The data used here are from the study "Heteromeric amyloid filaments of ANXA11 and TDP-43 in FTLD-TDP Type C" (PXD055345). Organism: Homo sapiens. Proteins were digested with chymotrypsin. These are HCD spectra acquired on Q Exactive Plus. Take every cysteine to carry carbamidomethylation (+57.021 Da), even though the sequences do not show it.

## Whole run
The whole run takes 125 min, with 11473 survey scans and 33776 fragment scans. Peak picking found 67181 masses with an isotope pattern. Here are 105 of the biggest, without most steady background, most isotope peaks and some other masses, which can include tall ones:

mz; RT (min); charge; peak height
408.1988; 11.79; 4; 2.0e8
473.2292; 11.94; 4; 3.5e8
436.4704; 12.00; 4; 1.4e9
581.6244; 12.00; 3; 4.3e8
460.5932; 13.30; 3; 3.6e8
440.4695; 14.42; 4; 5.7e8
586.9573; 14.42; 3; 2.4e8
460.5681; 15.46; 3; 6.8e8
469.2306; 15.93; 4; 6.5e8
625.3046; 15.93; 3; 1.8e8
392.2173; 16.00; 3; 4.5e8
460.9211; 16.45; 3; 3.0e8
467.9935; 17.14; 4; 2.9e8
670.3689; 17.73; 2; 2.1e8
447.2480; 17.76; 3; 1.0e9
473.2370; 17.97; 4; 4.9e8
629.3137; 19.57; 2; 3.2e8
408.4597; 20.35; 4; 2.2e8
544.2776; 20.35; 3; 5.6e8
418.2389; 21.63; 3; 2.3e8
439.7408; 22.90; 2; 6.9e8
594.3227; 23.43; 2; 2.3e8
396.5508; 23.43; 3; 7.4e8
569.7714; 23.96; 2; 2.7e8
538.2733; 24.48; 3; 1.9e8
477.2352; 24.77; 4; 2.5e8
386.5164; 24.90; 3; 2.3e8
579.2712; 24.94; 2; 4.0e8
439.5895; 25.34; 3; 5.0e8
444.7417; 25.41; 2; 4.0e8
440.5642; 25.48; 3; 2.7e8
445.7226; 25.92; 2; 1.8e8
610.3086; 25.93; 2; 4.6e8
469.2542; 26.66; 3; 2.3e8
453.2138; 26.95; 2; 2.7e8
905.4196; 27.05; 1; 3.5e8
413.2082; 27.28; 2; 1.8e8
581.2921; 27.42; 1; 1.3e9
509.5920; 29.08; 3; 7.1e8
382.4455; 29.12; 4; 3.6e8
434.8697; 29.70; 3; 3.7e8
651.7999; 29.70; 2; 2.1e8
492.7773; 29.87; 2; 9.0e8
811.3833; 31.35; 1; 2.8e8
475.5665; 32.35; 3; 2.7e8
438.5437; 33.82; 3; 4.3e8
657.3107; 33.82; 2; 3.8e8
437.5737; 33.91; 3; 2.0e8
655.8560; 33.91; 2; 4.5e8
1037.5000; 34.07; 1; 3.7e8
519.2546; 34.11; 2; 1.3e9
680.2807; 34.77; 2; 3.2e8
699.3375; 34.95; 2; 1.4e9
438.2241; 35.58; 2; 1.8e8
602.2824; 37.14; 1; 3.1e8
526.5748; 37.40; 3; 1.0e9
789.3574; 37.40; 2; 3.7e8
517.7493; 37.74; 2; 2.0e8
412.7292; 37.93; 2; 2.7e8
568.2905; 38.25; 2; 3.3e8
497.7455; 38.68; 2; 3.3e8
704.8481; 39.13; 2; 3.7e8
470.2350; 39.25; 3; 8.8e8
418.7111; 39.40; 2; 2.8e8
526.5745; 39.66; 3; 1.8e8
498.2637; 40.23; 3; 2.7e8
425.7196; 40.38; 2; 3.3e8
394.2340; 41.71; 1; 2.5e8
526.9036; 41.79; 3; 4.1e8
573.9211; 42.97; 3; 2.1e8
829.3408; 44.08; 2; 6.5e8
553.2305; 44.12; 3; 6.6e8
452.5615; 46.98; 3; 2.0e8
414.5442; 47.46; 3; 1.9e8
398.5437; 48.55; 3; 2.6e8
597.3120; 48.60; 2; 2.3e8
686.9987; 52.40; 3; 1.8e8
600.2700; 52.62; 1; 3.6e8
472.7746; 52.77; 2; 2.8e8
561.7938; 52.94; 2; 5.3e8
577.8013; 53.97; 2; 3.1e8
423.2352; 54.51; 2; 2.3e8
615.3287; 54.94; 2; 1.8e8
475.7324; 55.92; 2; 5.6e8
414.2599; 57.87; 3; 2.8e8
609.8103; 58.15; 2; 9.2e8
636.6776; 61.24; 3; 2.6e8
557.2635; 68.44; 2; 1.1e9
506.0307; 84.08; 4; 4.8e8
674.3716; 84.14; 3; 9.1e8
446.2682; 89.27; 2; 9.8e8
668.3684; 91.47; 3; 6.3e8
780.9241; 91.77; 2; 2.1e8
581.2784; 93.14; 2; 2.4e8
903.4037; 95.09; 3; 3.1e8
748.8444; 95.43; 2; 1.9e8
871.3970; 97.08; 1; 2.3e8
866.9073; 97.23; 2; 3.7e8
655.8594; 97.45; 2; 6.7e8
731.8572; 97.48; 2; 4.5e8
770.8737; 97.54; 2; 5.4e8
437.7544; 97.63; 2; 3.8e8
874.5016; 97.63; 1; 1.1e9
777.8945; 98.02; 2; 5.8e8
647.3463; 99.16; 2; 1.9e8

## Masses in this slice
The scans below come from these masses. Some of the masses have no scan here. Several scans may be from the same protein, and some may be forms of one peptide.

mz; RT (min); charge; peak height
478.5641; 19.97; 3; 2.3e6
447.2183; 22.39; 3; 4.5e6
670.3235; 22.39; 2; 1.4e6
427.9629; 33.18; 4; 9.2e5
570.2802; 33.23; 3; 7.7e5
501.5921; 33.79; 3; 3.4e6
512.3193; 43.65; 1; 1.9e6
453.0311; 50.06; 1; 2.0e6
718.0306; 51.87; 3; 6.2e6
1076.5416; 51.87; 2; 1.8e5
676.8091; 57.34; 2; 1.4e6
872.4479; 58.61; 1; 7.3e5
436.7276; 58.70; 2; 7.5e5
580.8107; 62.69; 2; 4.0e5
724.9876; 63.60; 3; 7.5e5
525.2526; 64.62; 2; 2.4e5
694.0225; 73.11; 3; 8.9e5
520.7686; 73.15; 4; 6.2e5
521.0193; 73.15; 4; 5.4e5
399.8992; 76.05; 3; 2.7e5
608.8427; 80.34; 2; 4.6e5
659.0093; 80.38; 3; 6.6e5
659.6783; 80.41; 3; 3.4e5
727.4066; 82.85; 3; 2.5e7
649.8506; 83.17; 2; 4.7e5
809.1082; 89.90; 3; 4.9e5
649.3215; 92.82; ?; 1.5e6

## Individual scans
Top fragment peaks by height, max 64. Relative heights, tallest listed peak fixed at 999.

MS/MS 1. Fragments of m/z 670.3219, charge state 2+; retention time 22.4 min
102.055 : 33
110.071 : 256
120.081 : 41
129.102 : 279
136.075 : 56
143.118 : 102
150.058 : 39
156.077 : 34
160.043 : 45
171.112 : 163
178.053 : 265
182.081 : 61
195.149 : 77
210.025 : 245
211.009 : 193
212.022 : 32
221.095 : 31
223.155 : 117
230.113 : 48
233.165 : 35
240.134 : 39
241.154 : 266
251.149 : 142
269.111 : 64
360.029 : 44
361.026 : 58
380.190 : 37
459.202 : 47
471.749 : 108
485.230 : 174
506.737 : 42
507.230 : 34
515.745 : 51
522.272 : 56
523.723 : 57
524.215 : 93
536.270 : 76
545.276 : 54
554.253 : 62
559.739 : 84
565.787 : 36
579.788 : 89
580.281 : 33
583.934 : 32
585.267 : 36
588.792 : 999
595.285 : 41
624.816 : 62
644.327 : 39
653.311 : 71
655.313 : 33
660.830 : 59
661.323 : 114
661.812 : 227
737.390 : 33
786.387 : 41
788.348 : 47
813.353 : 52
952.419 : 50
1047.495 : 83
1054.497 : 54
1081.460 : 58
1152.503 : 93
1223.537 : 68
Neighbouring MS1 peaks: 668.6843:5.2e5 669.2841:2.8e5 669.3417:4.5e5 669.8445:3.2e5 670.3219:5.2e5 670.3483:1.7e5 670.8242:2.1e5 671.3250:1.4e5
Ions assigned:
182.081: y1 +Y
269.111: y2 +S
554.253: y4 +RE
813.353: y6 +CV
485.230: y7++ +R
585.267: y9++ +AE
171.112: b2 +VA
786.387: b7
471.749: b8++ +R
536.270: b9++ +E
579.788: b10++ +S
952.419: y7-NH3
1081.460: y8-NH3
1152.503: y9-NH3
1223.537: y10-NH3
1054.497: b9-NH3
143.118: a2
661.323: precursor-H2O++
661.812: precursor-NH3++
102.055: immonium E
136.075: immonium Y
Sequences that fit:
- VAAERCVRESY: 99%
Protein: Gamma-soluble NSF attachment protein (NAPG, Q99747)

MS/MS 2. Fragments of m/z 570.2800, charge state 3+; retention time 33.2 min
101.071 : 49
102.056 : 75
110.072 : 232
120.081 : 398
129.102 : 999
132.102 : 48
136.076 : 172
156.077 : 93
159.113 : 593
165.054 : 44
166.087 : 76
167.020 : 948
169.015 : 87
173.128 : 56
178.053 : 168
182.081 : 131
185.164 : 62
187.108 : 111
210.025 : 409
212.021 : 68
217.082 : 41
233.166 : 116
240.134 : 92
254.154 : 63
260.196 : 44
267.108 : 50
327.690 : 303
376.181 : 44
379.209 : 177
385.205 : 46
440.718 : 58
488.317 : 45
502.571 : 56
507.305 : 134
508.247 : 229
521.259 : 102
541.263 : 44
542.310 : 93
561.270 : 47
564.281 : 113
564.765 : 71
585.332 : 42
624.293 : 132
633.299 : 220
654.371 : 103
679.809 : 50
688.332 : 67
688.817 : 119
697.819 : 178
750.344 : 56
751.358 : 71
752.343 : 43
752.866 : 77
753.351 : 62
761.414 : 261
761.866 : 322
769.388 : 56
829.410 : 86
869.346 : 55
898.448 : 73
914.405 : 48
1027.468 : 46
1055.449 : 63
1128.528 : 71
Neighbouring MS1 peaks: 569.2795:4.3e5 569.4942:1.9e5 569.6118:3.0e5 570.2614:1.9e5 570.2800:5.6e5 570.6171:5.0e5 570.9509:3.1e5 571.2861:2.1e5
Ions assigned:
166.087: y1 +F
379.209: y3 +GR
507.305: y4 +K
254.154: y4++
654.371: y5 +F
327.690: y5++
769.388: y6 +D
385.205: y6++
898.448: y7 +E
1027.468: y8 +E
1128.528: y9 +T
564.765: y9++
633.299: y10++ +H
697.819: y11++ +E
761.866: y12++ +K
508.247: y12+++
187.108: b2 +SV
1055.449: b9
440.718: y7-H2O++
624.293: y10-H2O++
688.817: y11-H2O++
752.866: y12-H2O++
753.351: y12-NH3++
159.113: a2
564.281: precursor-H2O+++
267.108: internal-EH
102.056: immonium E
110.072: immonium H
120.081: immonium F
Sequences that fit:
- SVKEHTEEDFKGRF: 99%
Protein: Large ribosomal subunit protein mL48 (MRPL48, Q96GC5)

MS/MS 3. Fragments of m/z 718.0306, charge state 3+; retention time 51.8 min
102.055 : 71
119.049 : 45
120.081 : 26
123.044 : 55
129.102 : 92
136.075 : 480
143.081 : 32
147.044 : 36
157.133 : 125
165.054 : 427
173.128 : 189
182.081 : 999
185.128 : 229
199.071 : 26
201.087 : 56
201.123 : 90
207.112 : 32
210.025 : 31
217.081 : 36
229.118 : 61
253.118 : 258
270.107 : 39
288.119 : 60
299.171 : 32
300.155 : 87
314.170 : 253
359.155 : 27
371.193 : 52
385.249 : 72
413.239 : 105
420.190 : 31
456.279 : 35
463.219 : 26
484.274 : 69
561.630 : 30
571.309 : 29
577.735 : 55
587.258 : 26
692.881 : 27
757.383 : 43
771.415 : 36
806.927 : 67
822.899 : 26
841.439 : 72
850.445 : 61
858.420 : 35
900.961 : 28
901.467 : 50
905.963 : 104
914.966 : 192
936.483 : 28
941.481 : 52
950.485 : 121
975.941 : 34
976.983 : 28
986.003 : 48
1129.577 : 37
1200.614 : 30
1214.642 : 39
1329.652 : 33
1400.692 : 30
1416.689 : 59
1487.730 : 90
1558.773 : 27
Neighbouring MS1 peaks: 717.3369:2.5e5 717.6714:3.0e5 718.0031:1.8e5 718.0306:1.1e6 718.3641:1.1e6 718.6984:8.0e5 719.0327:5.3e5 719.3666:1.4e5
Ions assigned:
182.081: y1 +Y
253.118: y2 +A
185.128: b2 +LA
314.170: b3 +E
413.239: b4 +V
484.274: b5 +A
571.309: b6 +S
1214.642: b12
771.415: b15++ +VVE
806.927: b16++ +A
850.445: b17++ +S
914.966: b18++ +E
950.485: b19++ +A
986.003: b20++ +A
841.439: b17-H2O++
905.963: b18-H2O++
941.481: b19-H2O++
157.133: a2
456.279: a5
143.081: internal-AA
199.071: internal-SE-H2O
201.087: internal-AE
201.123: internal-EV-CO
217.081: internal-SE
229.118: internal-EV
270.107: internal-EAS-H2O
288.119: internal-EAS
300.155: internal-AEV
359.155: internal-ASEA
371.193: internal-AEVA
102.055: immonium E
136.075: immonium Y
Sequences that fit:
- LAEVASGEKKNSVVEASEAAY: 99%
Protein: 14-3-3 protein eta (YWHAH, Q04917)

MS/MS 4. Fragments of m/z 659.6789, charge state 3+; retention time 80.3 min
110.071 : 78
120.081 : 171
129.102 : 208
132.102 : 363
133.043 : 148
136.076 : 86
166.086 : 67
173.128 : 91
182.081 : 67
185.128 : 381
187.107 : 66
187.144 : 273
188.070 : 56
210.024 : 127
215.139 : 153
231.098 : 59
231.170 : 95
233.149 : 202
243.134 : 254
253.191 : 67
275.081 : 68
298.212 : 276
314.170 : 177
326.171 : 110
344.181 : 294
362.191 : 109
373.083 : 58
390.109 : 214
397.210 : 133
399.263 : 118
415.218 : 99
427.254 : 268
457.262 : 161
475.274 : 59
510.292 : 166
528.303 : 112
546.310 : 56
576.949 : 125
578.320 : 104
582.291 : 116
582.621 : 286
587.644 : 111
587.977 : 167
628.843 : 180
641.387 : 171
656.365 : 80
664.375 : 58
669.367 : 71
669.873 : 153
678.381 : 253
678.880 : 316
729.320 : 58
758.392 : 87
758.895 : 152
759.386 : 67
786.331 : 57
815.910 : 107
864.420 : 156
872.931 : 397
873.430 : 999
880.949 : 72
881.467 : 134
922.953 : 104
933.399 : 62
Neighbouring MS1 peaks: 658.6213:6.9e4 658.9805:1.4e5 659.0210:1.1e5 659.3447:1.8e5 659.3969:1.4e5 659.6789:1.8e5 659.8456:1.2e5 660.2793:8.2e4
Ions assigned:
132.102: y1 +L
231.170: y2 +V
656.365: b5
457.262: b7++ +KE
578.320: b9++ +LE
628.843: b10++ +T
678.381: b11++ +V
758.392: b12++ +C
872.931: b14++ +ND
669.367: b11-H2O++
669.873: b11-NH3++
864.420: b14-NH3++
326.171: internal-LET-H2O
344.181: internal-LET
390.109: internal-CND
133.043: immonium C(cam)
678.880: b11++ isotope
758.895: b12++ isotope
873.430: b14++ isotope
Sequences that fit:
- REKIEKELETVCNDVL selected as M+2: 95%
- REKIEKELETVCN[+0.9840]DVL selected as M+1: 5%
Either deamidation, or the instrument picked a heavier isotope.
Protein: 14-3-3 protein eta (YWHAH, Q04917)

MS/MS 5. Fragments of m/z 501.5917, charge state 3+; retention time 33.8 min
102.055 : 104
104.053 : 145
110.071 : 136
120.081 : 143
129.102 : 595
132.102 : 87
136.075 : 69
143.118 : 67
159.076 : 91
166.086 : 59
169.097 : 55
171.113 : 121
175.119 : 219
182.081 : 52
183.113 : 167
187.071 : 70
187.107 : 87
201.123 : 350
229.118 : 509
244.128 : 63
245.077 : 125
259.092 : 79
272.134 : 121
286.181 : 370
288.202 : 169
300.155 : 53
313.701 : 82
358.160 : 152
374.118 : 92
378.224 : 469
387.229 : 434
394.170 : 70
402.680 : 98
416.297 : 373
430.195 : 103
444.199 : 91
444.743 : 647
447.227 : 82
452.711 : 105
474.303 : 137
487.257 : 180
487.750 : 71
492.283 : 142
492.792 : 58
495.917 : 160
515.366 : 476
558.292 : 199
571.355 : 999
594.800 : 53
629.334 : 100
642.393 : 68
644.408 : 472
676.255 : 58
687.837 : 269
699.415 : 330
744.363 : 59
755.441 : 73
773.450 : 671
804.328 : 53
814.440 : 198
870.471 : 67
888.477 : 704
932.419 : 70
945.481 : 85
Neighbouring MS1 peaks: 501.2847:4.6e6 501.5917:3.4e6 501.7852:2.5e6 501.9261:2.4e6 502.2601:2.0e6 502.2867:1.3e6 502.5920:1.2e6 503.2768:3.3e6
Ions assigned:
132.102: y1 +L
474.303: y4 +SRV
571.355: y5 +P
286.181: y5++
642.393: y6 +A
699.415: y7 +G
814.440: y8 +D
945.481: y9 +M
594.800: y11++ +DK
687.837: y13++ +GE
430.195: b4
558.292: b5 +K
402.680: b7++ +MD
932.419: b9 +GA
169.097: b2-NH3
394.170: b7-NH3++
495.917: precursor-NH3+++
102.055: immonium E
104.053: immonium M
Sequences that fit:
- KGEDKMDGAPSRVL: 99%
Protein: Polypyrimidine tract-binding protein 2 (PTBP2, Q9UKA9)

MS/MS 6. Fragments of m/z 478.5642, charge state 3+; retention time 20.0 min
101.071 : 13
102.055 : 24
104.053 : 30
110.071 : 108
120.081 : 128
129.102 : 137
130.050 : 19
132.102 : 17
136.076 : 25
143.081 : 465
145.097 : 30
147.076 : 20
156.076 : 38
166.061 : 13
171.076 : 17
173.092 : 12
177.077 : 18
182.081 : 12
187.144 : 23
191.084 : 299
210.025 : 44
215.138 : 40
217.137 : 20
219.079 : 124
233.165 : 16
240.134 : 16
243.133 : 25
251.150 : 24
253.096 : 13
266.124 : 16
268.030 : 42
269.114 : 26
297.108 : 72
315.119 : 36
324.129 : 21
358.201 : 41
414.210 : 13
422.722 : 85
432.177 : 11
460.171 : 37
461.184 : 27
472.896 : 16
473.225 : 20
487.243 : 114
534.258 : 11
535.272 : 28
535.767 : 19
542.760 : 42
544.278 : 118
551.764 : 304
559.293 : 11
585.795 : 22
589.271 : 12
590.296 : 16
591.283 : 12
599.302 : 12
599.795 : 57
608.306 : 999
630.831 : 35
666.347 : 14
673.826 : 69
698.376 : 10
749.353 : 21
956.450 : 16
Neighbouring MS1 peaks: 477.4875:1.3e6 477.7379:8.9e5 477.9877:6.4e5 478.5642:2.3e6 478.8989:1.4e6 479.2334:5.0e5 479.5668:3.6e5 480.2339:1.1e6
Ions assigned:
147.076: y1 +Q
559.293: y4 +QQR
358.201: y5++ +R
422.722: y6++ +E
487.243: y7++ +E
551.764: y8++ +E
608.306: y9++ +L
673.826: y10++ +M
219.079: b2 +SM
130.050: y1-NH3
414.210: y3-NH3
956.450: y7-NH3
542.760: y8-H2O++
599.302: y9-H2O++
599.795: y9-NH3++
191.084: a2
215.138: internal-LE-CO
243.133: internal-LE
101.071: immonium Q
102.055: immonium E
104.053: immonium M
Sequences that fit:
- SMLEEERQQRQ: 99%
Protein: Large ribosomal subunit protein uL23m (MRPL23, Q16540)

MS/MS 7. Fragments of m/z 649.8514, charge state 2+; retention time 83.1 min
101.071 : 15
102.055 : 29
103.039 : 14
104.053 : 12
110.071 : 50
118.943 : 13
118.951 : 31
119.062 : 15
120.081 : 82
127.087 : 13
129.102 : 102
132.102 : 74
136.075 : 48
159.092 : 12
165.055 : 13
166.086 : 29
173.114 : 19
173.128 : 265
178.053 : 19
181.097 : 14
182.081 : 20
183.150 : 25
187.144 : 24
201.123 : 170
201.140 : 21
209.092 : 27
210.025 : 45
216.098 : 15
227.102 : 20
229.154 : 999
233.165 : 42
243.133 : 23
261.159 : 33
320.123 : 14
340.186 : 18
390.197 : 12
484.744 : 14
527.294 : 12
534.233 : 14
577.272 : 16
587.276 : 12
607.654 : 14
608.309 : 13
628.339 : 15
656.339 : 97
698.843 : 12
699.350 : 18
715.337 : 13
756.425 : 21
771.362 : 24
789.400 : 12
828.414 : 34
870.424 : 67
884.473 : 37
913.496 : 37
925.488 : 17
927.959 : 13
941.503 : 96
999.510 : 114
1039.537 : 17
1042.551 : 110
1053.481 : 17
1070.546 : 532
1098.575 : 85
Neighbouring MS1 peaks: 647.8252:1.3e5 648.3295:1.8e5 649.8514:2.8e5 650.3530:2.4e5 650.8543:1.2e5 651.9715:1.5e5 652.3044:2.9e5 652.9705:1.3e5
Ions assigned:
132.102: y1 +L
229.154: y2 +P
756.425: y6
999.510: y8 +DQ
1098.575: y9 +V
201.123: b2 +SL
828.414: b7
941.503: b8 +L
1070.546: b9 +E
340.186: y3-H2O
173.128: a2
1042.551: a9
209.092: internal-EP-H2O
227.102: internal-EP
243.133: internal-EL
527.294: internal-QREL
101.071: immonium Q
102.055: immonium E
Sequences that fit:
- SLVDQRELEPL: 99%
Protein: MOB kinase activator 3C (MOB3C, Q70IA8)

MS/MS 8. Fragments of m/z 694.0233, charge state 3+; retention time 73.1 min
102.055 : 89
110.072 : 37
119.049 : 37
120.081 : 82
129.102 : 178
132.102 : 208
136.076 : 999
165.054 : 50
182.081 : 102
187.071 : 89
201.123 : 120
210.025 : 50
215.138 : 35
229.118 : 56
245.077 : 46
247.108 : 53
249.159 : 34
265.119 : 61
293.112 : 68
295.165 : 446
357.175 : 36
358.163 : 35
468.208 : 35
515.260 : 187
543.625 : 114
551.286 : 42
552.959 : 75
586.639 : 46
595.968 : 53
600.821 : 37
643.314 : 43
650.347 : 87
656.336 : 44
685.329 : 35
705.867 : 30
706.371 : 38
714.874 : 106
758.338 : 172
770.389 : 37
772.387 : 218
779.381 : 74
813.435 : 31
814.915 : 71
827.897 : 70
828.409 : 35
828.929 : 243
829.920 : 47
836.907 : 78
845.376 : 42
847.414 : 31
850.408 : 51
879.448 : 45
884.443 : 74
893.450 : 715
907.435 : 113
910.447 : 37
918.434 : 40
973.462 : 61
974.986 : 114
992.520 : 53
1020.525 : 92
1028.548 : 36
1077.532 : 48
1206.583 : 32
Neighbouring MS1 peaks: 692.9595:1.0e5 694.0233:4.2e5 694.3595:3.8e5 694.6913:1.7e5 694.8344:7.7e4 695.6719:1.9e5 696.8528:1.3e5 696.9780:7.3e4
Ions assigned:
132.102: y1 +L
295.165: y2 +Y
515.260: b5
643.314: b6 +Q
758.338: b7 +D
845.376: b8 +S
973.462: b9 +K
551.286: b10++ +K
600.821: b11++ +V
650.347: b12++ +V
714.874: b13++ +E
772.387: b14++ +D
828.929: b15++ +I
893.450: b16++ +E
974.986: b17++ +Y
705.867: b13-H2O++
884.443: b16-H2O++
201.123: internal-VE-CO
229.118: internal-VE
245.077: internal-ED
265.119: internal-EY-CO
293.112: internal-EY
358.163: internal-EDI
102.055: immonium E
136.076: immonium Y
706.371: b13-H2O++ isotope
Sequences that fit:
- SAREAQDSKKVVEDIEYL: 99%
Protein: NADH dehydrogenase [ubiquinone] 1 alpha subcomplex subunit 10, mitochondrial (NDUFA10, O95299)

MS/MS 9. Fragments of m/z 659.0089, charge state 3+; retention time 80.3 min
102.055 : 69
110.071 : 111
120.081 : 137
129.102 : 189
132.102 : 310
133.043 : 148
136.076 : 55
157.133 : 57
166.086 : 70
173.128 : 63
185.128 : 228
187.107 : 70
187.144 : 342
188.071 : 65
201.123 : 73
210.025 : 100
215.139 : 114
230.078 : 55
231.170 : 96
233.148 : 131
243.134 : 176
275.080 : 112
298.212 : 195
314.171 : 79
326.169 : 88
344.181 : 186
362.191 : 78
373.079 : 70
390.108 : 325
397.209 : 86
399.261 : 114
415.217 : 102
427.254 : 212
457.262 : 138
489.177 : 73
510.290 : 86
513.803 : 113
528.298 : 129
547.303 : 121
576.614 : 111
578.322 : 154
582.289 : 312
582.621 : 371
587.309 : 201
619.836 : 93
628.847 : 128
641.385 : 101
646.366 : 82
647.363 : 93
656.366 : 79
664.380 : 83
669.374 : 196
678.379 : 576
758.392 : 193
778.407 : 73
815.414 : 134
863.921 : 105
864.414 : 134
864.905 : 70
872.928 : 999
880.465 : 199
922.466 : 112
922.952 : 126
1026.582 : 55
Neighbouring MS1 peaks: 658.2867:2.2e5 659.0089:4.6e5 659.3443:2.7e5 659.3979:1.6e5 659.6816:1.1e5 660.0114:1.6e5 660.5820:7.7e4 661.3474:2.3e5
Ions assigned:
132.102: y1 +L
231.170: y2 +V
656.366: b5
457.262: b7++ +KE
1026.582: b8 +L
513.803: b8++
578.322: b9++ +E
628.847: b10++ +T
678.379: b11++ +V
758.392: b12++ +C
815.414: b13++ +N
872.928: b14++ +D
922.466: b15++ +V
619.836: b10-H2O++
669.374: b11-H2O++
863.921: b14-H2O++
864.414: b14-NH3++
326.169: internal-LET-H2O
344.181: internal-LET
390.108: internal-CND
489.177: internal-VCND
102.055: immonium E
133.043: immonium C(cam)
Sequences that fit:
- REKIEKELETVCNDVL: 99%
Protein: 14-3-3 protein eta (YWHAH, Q04917)

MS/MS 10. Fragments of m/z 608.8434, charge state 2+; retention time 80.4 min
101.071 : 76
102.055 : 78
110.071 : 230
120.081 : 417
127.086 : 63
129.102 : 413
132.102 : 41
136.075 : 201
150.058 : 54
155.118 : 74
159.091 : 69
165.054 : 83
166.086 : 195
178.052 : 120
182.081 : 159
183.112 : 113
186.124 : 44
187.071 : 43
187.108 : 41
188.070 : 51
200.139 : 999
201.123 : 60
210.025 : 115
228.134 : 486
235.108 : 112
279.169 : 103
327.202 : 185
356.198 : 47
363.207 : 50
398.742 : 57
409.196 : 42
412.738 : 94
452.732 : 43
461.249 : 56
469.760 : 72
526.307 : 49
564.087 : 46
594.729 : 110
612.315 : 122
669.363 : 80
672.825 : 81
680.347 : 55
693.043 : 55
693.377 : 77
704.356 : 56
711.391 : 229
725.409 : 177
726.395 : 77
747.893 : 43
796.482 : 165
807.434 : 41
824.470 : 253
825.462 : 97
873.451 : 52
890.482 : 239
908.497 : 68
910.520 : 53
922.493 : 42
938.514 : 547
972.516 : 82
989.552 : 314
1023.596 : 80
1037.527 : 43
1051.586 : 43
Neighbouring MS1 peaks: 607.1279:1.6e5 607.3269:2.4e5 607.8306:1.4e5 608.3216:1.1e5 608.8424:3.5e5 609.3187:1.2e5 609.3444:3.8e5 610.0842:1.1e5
Ions assigned:
166.086: y1 +F
279.169: y2 +I
890.482: y7
989.552: y8 +V
228.134: b2 +NL
327.202: b3 +V
725.409: b6 +QRN
363.207: b6++
824.470: b7 +V
412.738: b7++
938.514: b8 +N
469.760: b8++
1051.586: b9 +I
526.307: b9++
873.451: y7-NH3
972.516: y8-NH3
461.249: b8-NH3++
200.139: a2
796.482: a7
910.520: a8
101.071: immonium Q
120.081: immonium F
Sequences that fit:
- NLVQRNVNIF: 98%
Protein: L-lactate dehydrogenase A chain (LDHA, P00338)

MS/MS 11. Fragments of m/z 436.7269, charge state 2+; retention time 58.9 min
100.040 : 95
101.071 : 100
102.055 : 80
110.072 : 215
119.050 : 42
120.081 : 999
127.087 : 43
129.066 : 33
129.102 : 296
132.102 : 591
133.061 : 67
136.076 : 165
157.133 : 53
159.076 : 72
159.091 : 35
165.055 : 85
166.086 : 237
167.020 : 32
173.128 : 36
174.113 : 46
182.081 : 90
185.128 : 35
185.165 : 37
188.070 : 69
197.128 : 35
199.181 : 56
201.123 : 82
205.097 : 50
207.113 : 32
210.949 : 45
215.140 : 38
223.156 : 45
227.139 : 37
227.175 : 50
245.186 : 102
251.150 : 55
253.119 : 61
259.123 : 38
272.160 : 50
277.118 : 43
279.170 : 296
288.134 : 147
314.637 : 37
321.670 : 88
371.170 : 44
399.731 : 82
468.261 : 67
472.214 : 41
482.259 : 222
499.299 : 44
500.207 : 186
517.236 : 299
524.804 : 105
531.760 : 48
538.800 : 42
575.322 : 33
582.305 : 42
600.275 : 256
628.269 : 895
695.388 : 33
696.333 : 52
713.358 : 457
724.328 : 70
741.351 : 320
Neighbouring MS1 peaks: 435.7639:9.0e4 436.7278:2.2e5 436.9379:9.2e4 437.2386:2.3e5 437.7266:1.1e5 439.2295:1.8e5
Ions assigned:
132.102: y1 +L
245.186: y2 +L
100.040: b1 +[+42.0106]-G
371.170: b3 +DR
500.207: b4 +E
628.269: b5 +Q
314.637: b5++
741.351: b6 +L
227.175: y2-H2O
724.328: b6-NH3
472.214: a4
600.275: a5
713.358: a6
101.071: immonium Q
102.055: immonium E
Sequences that fit:
- [+42.0106]-GDREQLL: 95%
Protein: 14-3-3 protein eta (YWHAH, Q04917)

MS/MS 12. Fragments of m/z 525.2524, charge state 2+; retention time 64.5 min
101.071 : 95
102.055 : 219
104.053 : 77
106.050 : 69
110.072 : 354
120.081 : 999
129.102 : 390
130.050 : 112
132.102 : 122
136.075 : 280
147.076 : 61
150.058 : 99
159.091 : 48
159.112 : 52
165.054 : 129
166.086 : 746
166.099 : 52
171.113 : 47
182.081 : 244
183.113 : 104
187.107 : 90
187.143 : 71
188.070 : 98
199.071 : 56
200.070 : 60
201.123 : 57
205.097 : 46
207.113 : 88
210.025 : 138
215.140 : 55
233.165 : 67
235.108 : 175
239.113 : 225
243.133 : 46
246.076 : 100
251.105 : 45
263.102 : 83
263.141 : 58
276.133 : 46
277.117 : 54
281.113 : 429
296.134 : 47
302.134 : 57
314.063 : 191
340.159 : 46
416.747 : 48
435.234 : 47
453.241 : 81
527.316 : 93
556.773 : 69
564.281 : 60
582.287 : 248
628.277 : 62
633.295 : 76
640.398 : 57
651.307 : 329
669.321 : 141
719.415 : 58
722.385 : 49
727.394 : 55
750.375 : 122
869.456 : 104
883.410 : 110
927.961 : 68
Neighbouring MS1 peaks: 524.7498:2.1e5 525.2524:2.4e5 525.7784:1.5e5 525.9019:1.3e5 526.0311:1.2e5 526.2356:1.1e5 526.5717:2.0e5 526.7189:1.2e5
Ions assigned:
166.086: y1 +F
281.113: y2 +D
239.113: b2 +HT
340.159: b3 +T
453.241: b4 +I
582.287: b5 +E
669.321: b6 +S
883.410: b8 +VD
263.102: y2-H2O
435.234: b4-H2O
564.281: b5-H2O
651.307: b6-H2O
750.375: b7-H2O
159.112: internal-SV-CO
187.107: internal-SV
187.143: internal-TI-CO
215.140: internal-TI
243.133: internal-IE
302.134: internal-SVD
102.055: immonium E
110.072: immonium H
120.081: immonium F
Sequences that fit:
- HTTIESVDF selected as M+1: 99%
Protein: Serpin B12 (SERPINB12, Q96P63)

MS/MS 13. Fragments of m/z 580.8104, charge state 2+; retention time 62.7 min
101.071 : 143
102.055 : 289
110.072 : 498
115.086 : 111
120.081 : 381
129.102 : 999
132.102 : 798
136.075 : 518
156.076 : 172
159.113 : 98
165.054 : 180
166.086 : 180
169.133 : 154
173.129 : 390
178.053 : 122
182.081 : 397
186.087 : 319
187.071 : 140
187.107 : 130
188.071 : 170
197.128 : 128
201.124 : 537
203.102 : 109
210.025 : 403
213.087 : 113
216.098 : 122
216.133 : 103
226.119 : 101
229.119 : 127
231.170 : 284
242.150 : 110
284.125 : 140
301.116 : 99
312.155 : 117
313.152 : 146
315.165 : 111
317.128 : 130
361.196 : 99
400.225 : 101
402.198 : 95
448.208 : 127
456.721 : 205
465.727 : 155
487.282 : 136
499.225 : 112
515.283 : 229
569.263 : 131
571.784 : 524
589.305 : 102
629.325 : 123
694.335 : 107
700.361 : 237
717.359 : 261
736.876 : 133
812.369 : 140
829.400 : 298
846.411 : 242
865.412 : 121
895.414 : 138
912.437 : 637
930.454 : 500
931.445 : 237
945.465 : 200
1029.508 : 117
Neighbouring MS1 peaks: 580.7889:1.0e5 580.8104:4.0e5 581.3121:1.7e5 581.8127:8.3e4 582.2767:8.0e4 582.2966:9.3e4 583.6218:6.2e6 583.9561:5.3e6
Ions assigned:
132.102: y1 +L
231.170: y2 +V
216.133: b2 +SK
402.198: b4 +DA
515.283: b5 +I
629.325: b6 +N
315.165: b6++
700.361: b7 +A
829.400: b8 +E
930.454: b9 +T
465.727: b9++
1029.508: b10 +V
313.152: b3-H2O
812.369: b8-NH3
912.437: b9-H2O
456.721: b9-H2O++
102.055: immonium E
Sequences that fit:
- SKDAINAETVL: 99%
Protein: Serpin B12 (SERPINB12, Q96P63)

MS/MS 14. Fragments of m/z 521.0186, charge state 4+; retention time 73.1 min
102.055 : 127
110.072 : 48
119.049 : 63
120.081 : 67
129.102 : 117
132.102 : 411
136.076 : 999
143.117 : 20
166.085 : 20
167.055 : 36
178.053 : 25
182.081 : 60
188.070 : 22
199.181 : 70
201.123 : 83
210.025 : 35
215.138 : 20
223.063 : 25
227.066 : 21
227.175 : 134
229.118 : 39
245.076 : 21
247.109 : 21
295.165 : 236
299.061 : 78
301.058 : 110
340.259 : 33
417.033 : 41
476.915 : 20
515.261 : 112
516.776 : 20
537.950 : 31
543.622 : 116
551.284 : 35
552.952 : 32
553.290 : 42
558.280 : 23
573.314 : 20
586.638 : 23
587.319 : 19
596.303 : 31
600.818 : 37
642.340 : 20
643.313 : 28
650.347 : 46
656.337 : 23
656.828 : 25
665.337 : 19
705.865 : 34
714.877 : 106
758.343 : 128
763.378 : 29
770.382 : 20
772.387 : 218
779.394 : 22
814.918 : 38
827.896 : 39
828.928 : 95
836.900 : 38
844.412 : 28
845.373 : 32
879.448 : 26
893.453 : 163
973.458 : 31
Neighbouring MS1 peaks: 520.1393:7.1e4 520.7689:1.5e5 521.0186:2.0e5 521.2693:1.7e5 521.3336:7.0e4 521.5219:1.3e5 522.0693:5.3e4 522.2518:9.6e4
Ions assigned:
132.102: y1 +L
295.165: y2 +Y
515.261: b5
643.313: b6 +Q
758.343: b7 +D
845.373: b8 +S
973.458: b9 +K
551.284: b10++ +K
600.818: b11++ +V
650.347: b12++ +V
714.877: b13++ +E
476.915: b13+++
772.387: b14++ +D
828.928: b15++ +I
552.952: b15+++
893.453: b16++ +E
705.865: b13-H2O++
763.378: b14-H2O++
201.123: internal-VE-CO
227.066: internal-ED-H2O
229.118: internal-VE
245.076: internal-ED
102.055: immonium E
136.076: immonium Y
553.290: b15+++ isotope
Sequences that fit:
- SAREAQDSKKVVEDIEYL selected as M+1: 99%
Protein: NADH dehydrogenase [ubiquinone] 1 alpha subcomplex subunit 10, mitochondrial (NDUFA10, O95299)

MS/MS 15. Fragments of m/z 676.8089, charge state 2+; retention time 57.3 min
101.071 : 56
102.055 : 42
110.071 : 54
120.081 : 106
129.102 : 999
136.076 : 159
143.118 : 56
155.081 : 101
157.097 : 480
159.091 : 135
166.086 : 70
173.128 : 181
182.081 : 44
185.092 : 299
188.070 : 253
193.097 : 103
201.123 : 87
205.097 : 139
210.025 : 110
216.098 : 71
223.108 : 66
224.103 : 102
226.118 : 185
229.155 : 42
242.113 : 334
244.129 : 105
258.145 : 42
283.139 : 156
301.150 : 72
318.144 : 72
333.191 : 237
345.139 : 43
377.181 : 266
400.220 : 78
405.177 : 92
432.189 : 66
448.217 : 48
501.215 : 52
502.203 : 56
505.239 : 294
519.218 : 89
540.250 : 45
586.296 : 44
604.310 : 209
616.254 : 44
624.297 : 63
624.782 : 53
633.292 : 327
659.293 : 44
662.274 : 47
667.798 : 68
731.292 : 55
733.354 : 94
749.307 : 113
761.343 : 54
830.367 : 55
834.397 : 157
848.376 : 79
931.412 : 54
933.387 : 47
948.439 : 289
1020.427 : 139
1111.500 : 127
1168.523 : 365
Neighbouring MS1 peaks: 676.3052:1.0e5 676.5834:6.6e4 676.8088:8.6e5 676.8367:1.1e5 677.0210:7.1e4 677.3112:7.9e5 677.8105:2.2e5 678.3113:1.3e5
Ions assigned:
205.097: y1 +W
333.191: y2 +K
448.217: y3 +D
505.239: y4 +G
604.310: y5 +V
733.354: y6 +E
834.397: y7 +T
948.439: y8 +N
1111.500: y9 +Y
1168.523: y10 +G
633.292: y11++ +P
185.092: b2 +SP
242.113: b3 +G
405.177: b4 +Y
519.218: b5 +N
749.307: b7 +TE
848.376: b8 +V
1020.427: b10 +GD
586.296: y5-H2O
931.412: y8-NH3
624.782: y11-NH3++
224.103: b3-H2O
731.292: b7-H2O
830.367: b8-H2O
157.097: a2
377.181: a4
667.798: precursor-H2O++
155.081: internal-PG
216.098: internal-NT
244.129: internal-DK
301.150: internal-GDK
318.144: internal-PGY
345.139: internal-NTE
400.220: internal-VGDK
432.189: internal-PGYN
662.274: internal-PGYNTE
102.055: immonium E
136.076: immonium Y
159.091: immonium W
Sequences that fit:
- SPGYNTEVGDKW: 99%
Protein: NADH dehydrogenase [ubiquinone] 1 alpha subcomplex subunit 10, mitochondrial (NDUFA10, O95299)

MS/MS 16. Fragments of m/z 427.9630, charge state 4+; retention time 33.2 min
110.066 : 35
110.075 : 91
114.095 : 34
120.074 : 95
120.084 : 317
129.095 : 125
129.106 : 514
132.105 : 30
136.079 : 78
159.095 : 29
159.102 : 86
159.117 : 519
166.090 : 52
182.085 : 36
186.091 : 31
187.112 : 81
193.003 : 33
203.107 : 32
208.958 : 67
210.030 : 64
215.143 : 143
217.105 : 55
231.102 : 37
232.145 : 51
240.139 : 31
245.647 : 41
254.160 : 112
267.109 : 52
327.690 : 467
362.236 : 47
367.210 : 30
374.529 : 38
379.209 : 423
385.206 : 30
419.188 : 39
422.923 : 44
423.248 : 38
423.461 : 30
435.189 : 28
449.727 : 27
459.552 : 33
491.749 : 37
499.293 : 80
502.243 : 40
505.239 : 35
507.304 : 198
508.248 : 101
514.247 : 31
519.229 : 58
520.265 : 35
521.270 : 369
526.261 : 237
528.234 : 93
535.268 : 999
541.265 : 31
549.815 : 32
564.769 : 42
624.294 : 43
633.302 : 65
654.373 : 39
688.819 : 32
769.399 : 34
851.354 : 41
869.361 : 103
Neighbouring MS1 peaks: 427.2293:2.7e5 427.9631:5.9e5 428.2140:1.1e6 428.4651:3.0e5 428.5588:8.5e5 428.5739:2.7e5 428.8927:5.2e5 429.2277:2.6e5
The same neutral mass as scan 2, in a different charge state and at about the same time. Recurring here: scan 2's y4++, y5, y5++, y6, y6++, y9++, y10++ and y12+++.
Ions assigned:
379.209: y3 +GRF
507.304: y4 +K
254.160: y4++
654.373: y5 +F
327.690: y5++
769.399: y6 +D
385.206: y6++
449.727: y7++ +E
514.247: y8++ +E
564.769: y9++ +T
633.302: y10++ +H
508.248: y12+++ +KE
541.265: y13+++ +V
528.234: b9++
505.239: y8-H2O++
624.294: y10-H2O++
688.819: y11-H2O++
519.229: b9-H2O++
423.461: precursor-H2O++++
Sequences that fit:
- SVKEHTEEDFKGRF: 99%
Protein: Large ribosomal subunit protein mL48 (MRPL48, Q96GC5)

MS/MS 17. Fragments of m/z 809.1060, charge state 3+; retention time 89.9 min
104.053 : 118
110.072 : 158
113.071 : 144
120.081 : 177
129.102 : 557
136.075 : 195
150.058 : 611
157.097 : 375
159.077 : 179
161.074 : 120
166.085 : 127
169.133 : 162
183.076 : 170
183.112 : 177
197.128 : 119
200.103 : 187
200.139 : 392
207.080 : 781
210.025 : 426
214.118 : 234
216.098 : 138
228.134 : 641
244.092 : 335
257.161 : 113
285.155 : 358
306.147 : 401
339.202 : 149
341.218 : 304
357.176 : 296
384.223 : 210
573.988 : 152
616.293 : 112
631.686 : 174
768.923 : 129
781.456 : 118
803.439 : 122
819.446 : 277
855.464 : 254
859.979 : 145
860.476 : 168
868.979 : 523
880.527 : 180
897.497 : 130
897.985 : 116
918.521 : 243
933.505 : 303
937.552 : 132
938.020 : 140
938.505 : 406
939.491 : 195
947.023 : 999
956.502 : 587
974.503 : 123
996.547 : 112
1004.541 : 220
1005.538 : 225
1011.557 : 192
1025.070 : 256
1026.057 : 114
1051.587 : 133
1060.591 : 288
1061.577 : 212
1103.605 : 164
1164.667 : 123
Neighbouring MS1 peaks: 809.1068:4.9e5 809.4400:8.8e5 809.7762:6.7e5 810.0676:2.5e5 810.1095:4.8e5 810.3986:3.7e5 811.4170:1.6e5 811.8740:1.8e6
Ions assigned:
150.058: y1 +M
207.080: y2 +G
306.147: y3 +V
228.134: b2 +NL
341.218: b3 +L
855.464: b7
956.502: b8 +T
768.923: b13++
819.446: b14++ +T
868.979: b15++ +V
918.521: b16++ +V
947.023: b17++ +G
1025.070: b19++ +VG
1060.591: b20++ +A
859.979: b15-H2O++
938.020: b17-H2O++
1051.587: b20-H2O++
200.139: a2
803.439: precursor-NH3+++
129.102: internal-VG-CO
157.097: internal-VG
214.118: internal-GVG
285.155: internal-GVGA
104.053: immonium M
860.476: b15-H2O++ isotope
Sequences that fit:
- NLLKEEQTPQNKITVVGVGAVGM: 99%
Protein: L-lactate dehydrogenase A chain (LDHA, P00338)

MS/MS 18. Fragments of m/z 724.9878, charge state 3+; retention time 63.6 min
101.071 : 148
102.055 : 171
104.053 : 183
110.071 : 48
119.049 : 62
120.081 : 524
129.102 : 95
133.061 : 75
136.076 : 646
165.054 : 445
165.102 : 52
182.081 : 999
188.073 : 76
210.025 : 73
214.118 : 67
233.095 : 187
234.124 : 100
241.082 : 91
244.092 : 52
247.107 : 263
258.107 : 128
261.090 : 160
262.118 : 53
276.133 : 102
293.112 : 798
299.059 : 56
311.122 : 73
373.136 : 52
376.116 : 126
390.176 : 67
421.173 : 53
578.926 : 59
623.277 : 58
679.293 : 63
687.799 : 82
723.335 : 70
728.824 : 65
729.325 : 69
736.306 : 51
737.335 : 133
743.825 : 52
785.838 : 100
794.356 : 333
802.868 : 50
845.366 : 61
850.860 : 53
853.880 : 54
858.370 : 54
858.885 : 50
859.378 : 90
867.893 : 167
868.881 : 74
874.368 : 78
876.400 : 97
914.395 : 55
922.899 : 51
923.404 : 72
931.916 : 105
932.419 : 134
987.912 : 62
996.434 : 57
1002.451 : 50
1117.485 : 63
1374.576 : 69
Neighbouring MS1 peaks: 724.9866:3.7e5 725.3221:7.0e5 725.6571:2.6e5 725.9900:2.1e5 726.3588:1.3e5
Ions assigned:
182.081: y1 +Y
311.122: y2 +E
261.090: b2 +ME
376.116: b3 +D
874.368: b7
1002.451: b8 +K
1117.485: b9 +D
623.277: b10++ +Q
1374.576: b11 +E
687.799: b11++
737.335: b12++ +V
794.356: b13++ +N
867.893: b14++ +F
931.916: b15++ +Q
996.434: b16++ +E
293.112: y2-H2O
421.173: y3-H2O
679.293: b11-NH3++
728.824: b12-NH3++
785.838: b13-NH3++
858.885: b14-H2O++
859.378: b14-NH3++
922.899: b15-H2O++
923.404: b15-NH3++
987.912: b16-NH3++
233.095: a2
214.118: internal-VN
234.124: internal-NF-CO
244.092: internal-DQ
258.107: internal-QE
262.118: internal-NF
276.133: internal-FQ
373.136: internal-DQE
390.176: internal-NFQ
101.071: immonium Q
102.055: immonium E
104.053: immonium M
120.081: immonium F
136.076: immonium Y
729.325: b12-NH3++ isotope
932.419: b15++ isotope
Sequences that fit:
- MEDLDRNKDQEVNFQEY: 99%
Protein: Protein S100-A6 (S100A6, P06703)

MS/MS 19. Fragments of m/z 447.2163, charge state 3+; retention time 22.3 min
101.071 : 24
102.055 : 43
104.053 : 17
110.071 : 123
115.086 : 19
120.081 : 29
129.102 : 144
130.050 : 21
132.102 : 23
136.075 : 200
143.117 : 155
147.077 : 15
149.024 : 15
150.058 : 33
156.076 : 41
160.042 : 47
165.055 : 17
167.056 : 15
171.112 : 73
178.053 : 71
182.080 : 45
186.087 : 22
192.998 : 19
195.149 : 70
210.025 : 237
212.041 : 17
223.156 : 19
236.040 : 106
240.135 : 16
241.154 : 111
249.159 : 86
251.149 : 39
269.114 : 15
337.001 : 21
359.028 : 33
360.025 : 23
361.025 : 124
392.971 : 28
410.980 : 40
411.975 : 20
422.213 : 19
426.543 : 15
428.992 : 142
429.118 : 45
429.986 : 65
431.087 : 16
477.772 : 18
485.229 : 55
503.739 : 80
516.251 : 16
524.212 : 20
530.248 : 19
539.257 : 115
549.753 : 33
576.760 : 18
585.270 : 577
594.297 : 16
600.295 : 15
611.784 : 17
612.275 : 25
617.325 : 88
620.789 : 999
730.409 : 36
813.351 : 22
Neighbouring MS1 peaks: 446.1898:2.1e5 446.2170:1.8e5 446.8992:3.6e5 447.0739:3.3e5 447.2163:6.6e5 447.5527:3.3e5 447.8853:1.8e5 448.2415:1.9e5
The same neutral mass as scan 1, at another charge and at about the same time. Recurring here: that scan's b2, y1, y2, y6, y7++ and y9++.
Ions assigned:
182.080: y1 +Y
269.114: y2 +S
813.351: y6
485.229: y7++ +R
549.753: y8++ +E
585.270: y9++ +A
620.789: y10++ +A
171.112: b2 +VA
576.760: y9-NH3++
611.784: y10-H2O++
612.275: y10-NH3++
143.117: a2
102.055: immonium E
136.075: immonium Y
Sequences that fit:
- VAAERCVRESY: 90%
Protein: Gamma-soluble NSF attachment protein (NAPG, Q99747)

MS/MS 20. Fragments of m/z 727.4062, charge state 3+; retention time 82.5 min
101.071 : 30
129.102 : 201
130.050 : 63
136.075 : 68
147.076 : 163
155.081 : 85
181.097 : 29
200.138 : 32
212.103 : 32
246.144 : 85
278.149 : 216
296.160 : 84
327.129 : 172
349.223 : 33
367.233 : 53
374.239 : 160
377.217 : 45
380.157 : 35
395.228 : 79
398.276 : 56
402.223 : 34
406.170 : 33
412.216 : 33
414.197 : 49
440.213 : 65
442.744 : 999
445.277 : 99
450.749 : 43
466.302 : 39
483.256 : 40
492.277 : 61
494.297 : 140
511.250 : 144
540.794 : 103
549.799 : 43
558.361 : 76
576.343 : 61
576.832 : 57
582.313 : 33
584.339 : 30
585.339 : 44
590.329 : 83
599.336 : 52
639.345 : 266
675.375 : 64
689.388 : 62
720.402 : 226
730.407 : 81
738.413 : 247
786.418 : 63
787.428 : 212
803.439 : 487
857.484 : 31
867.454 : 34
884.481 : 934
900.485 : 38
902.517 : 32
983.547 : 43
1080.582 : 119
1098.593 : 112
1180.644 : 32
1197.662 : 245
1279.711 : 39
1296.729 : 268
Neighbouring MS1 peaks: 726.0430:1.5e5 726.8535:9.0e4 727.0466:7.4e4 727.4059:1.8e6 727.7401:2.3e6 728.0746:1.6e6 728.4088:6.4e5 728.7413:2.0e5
Ions assigned: nothing assigned
Sequences that fit: no reliable match

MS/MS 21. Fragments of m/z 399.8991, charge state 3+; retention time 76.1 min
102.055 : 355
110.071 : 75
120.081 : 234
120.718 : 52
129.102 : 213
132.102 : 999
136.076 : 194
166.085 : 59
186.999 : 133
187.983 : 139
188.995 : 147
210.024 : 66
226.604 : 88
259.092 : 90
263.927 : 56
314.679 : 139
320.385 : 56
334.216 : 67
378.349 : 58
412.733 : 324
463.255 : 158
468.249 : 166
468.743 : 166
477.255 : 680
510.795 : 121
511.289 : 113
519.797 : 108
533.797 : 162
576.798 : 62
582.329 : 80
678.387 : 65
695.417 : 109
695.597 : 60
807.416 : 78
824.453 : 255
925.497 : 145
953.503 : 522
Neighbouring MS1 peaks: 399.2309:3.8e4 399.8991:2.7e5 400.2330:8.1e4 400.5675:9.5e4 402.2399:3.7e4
Ions assigned:
132.102: y1 +L
582.329: b5
695.417: b6 +L
824.453: b7 +E
412.733: b7++
953.503: b8 +E
477.255: b8++
533.797: b9++ +L
678.387: b6-NH3
468.249: b8-H2O++
468.743: b8-NH3++
259.092: internal-EE
102.055: immonium E
Sequences that fit:
- KARPELEELL: 99%
Protein: Large ribosomal subunit protein mL48 (MRPL48, Q96GC5)

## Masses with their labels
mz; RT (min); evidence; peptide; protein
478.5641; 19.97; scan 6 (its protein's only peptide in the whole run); SMLEEERQQRQ; MRPL23 (rests on one peptide)
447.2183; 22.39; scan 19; VAAERCVRESY; NAPG
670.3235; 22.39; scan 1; VAAERCVRESY; NAPG
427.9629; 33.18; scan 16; SVKEHTEEDFKGRF; MRPL48
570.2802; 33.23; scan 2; SVKEHTEEDFKGRF; MRPL48
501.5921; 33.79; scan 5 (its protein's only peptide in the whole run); KGEDKMDGAPSRVL; PTBP2 (rests on one peptide)
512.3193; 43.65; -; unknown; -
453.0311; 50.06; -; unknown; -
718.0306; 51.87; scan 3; LAEVASGEKKNSVVEASEAAY; YWHAH
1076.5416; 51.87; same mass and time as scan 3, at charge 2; LAEVASGEKKNSVVEASEAAY; YWHAH
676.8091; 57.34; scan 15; SPGYNTEVGDKW; NDUFA10
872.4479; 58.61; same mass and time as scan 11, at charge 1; [+42.0106]-GDREQLL; YWHAH
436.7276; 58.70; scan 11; [+42.0106]-GDREQLL; YWHAH
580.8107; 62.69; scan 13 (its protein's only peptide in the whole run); SKDAINAETVL; SERPINB12 (rests on one peptide)
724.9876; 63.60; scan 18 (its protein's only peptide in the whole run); MEDLDRNKDQEVNFQEY; S100A6 (rests on one peptide)
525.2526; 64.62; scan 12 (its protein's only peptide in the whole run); HTTIESVDF selected as M+1; SERPINB12 (rests on one peptide)
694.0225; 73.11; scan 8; SAREAQDSKKVVEDIEYL; NDUFA10
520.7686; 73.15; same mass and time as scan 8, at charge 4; SAREAQDSKKVVEDIEYL; NDUFA10
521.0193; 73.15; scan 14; SAREAQDSKKVVEDIEYL selected as M+1; NDUFA10
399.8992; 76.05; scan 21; KARPELEELL; MRPL48
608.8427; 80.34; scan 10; NLVQRNVNIF; LDHA
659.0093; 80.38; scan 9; REKIEKELETVCNDVL; YWHAH
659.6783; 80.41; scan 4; REKIEKELETVCNDVL selected as M+2; YWHAH
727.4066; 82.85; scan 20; unknown; -
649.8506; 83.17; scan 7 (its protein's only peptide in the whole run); SLVDQRELEPL; MOB3C (rests on one peptide)
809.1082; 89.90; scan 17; NLLKEEQTPQNKITVVGVGAVGM; LDHA
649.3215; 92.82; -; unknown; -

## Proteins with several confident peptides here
- Scans 2, 16 and 21: 2 peptides of Large ribosomal subunit protein mL48 (MRPL48, Q96GC5). These scans cover residues 185-208 of its 212 residues.
- Scans 3, 4, 9 and 11: 3 peptides of 14-3-3 protein eta (YWHAH, Q04917). These scans cover residues 2-8, 86-101 and 134-154 of its 246 residues.
- Scans 8, 14 and 15: 2 peptides of NADH dehydrogenase [ubiquinone] 1 alpha subcomplex subunit 10, mitochondrial (NDUFA10, O95299). These scans cover residues 259-276 and 340-351 of its 355 residues.
- Scans 10 and 17: 2 peptides of L-lactate dehydrogenase A chain (LDHA, P00338). These scans cover residues 11-33 and 108-117 of its 332 residues.
- Scans 12 and 13: 2 peptides of Serpin B12 (SERPINB12, Q96P63). These scans cover residues 139-147 and 175-185 of its 405 residues.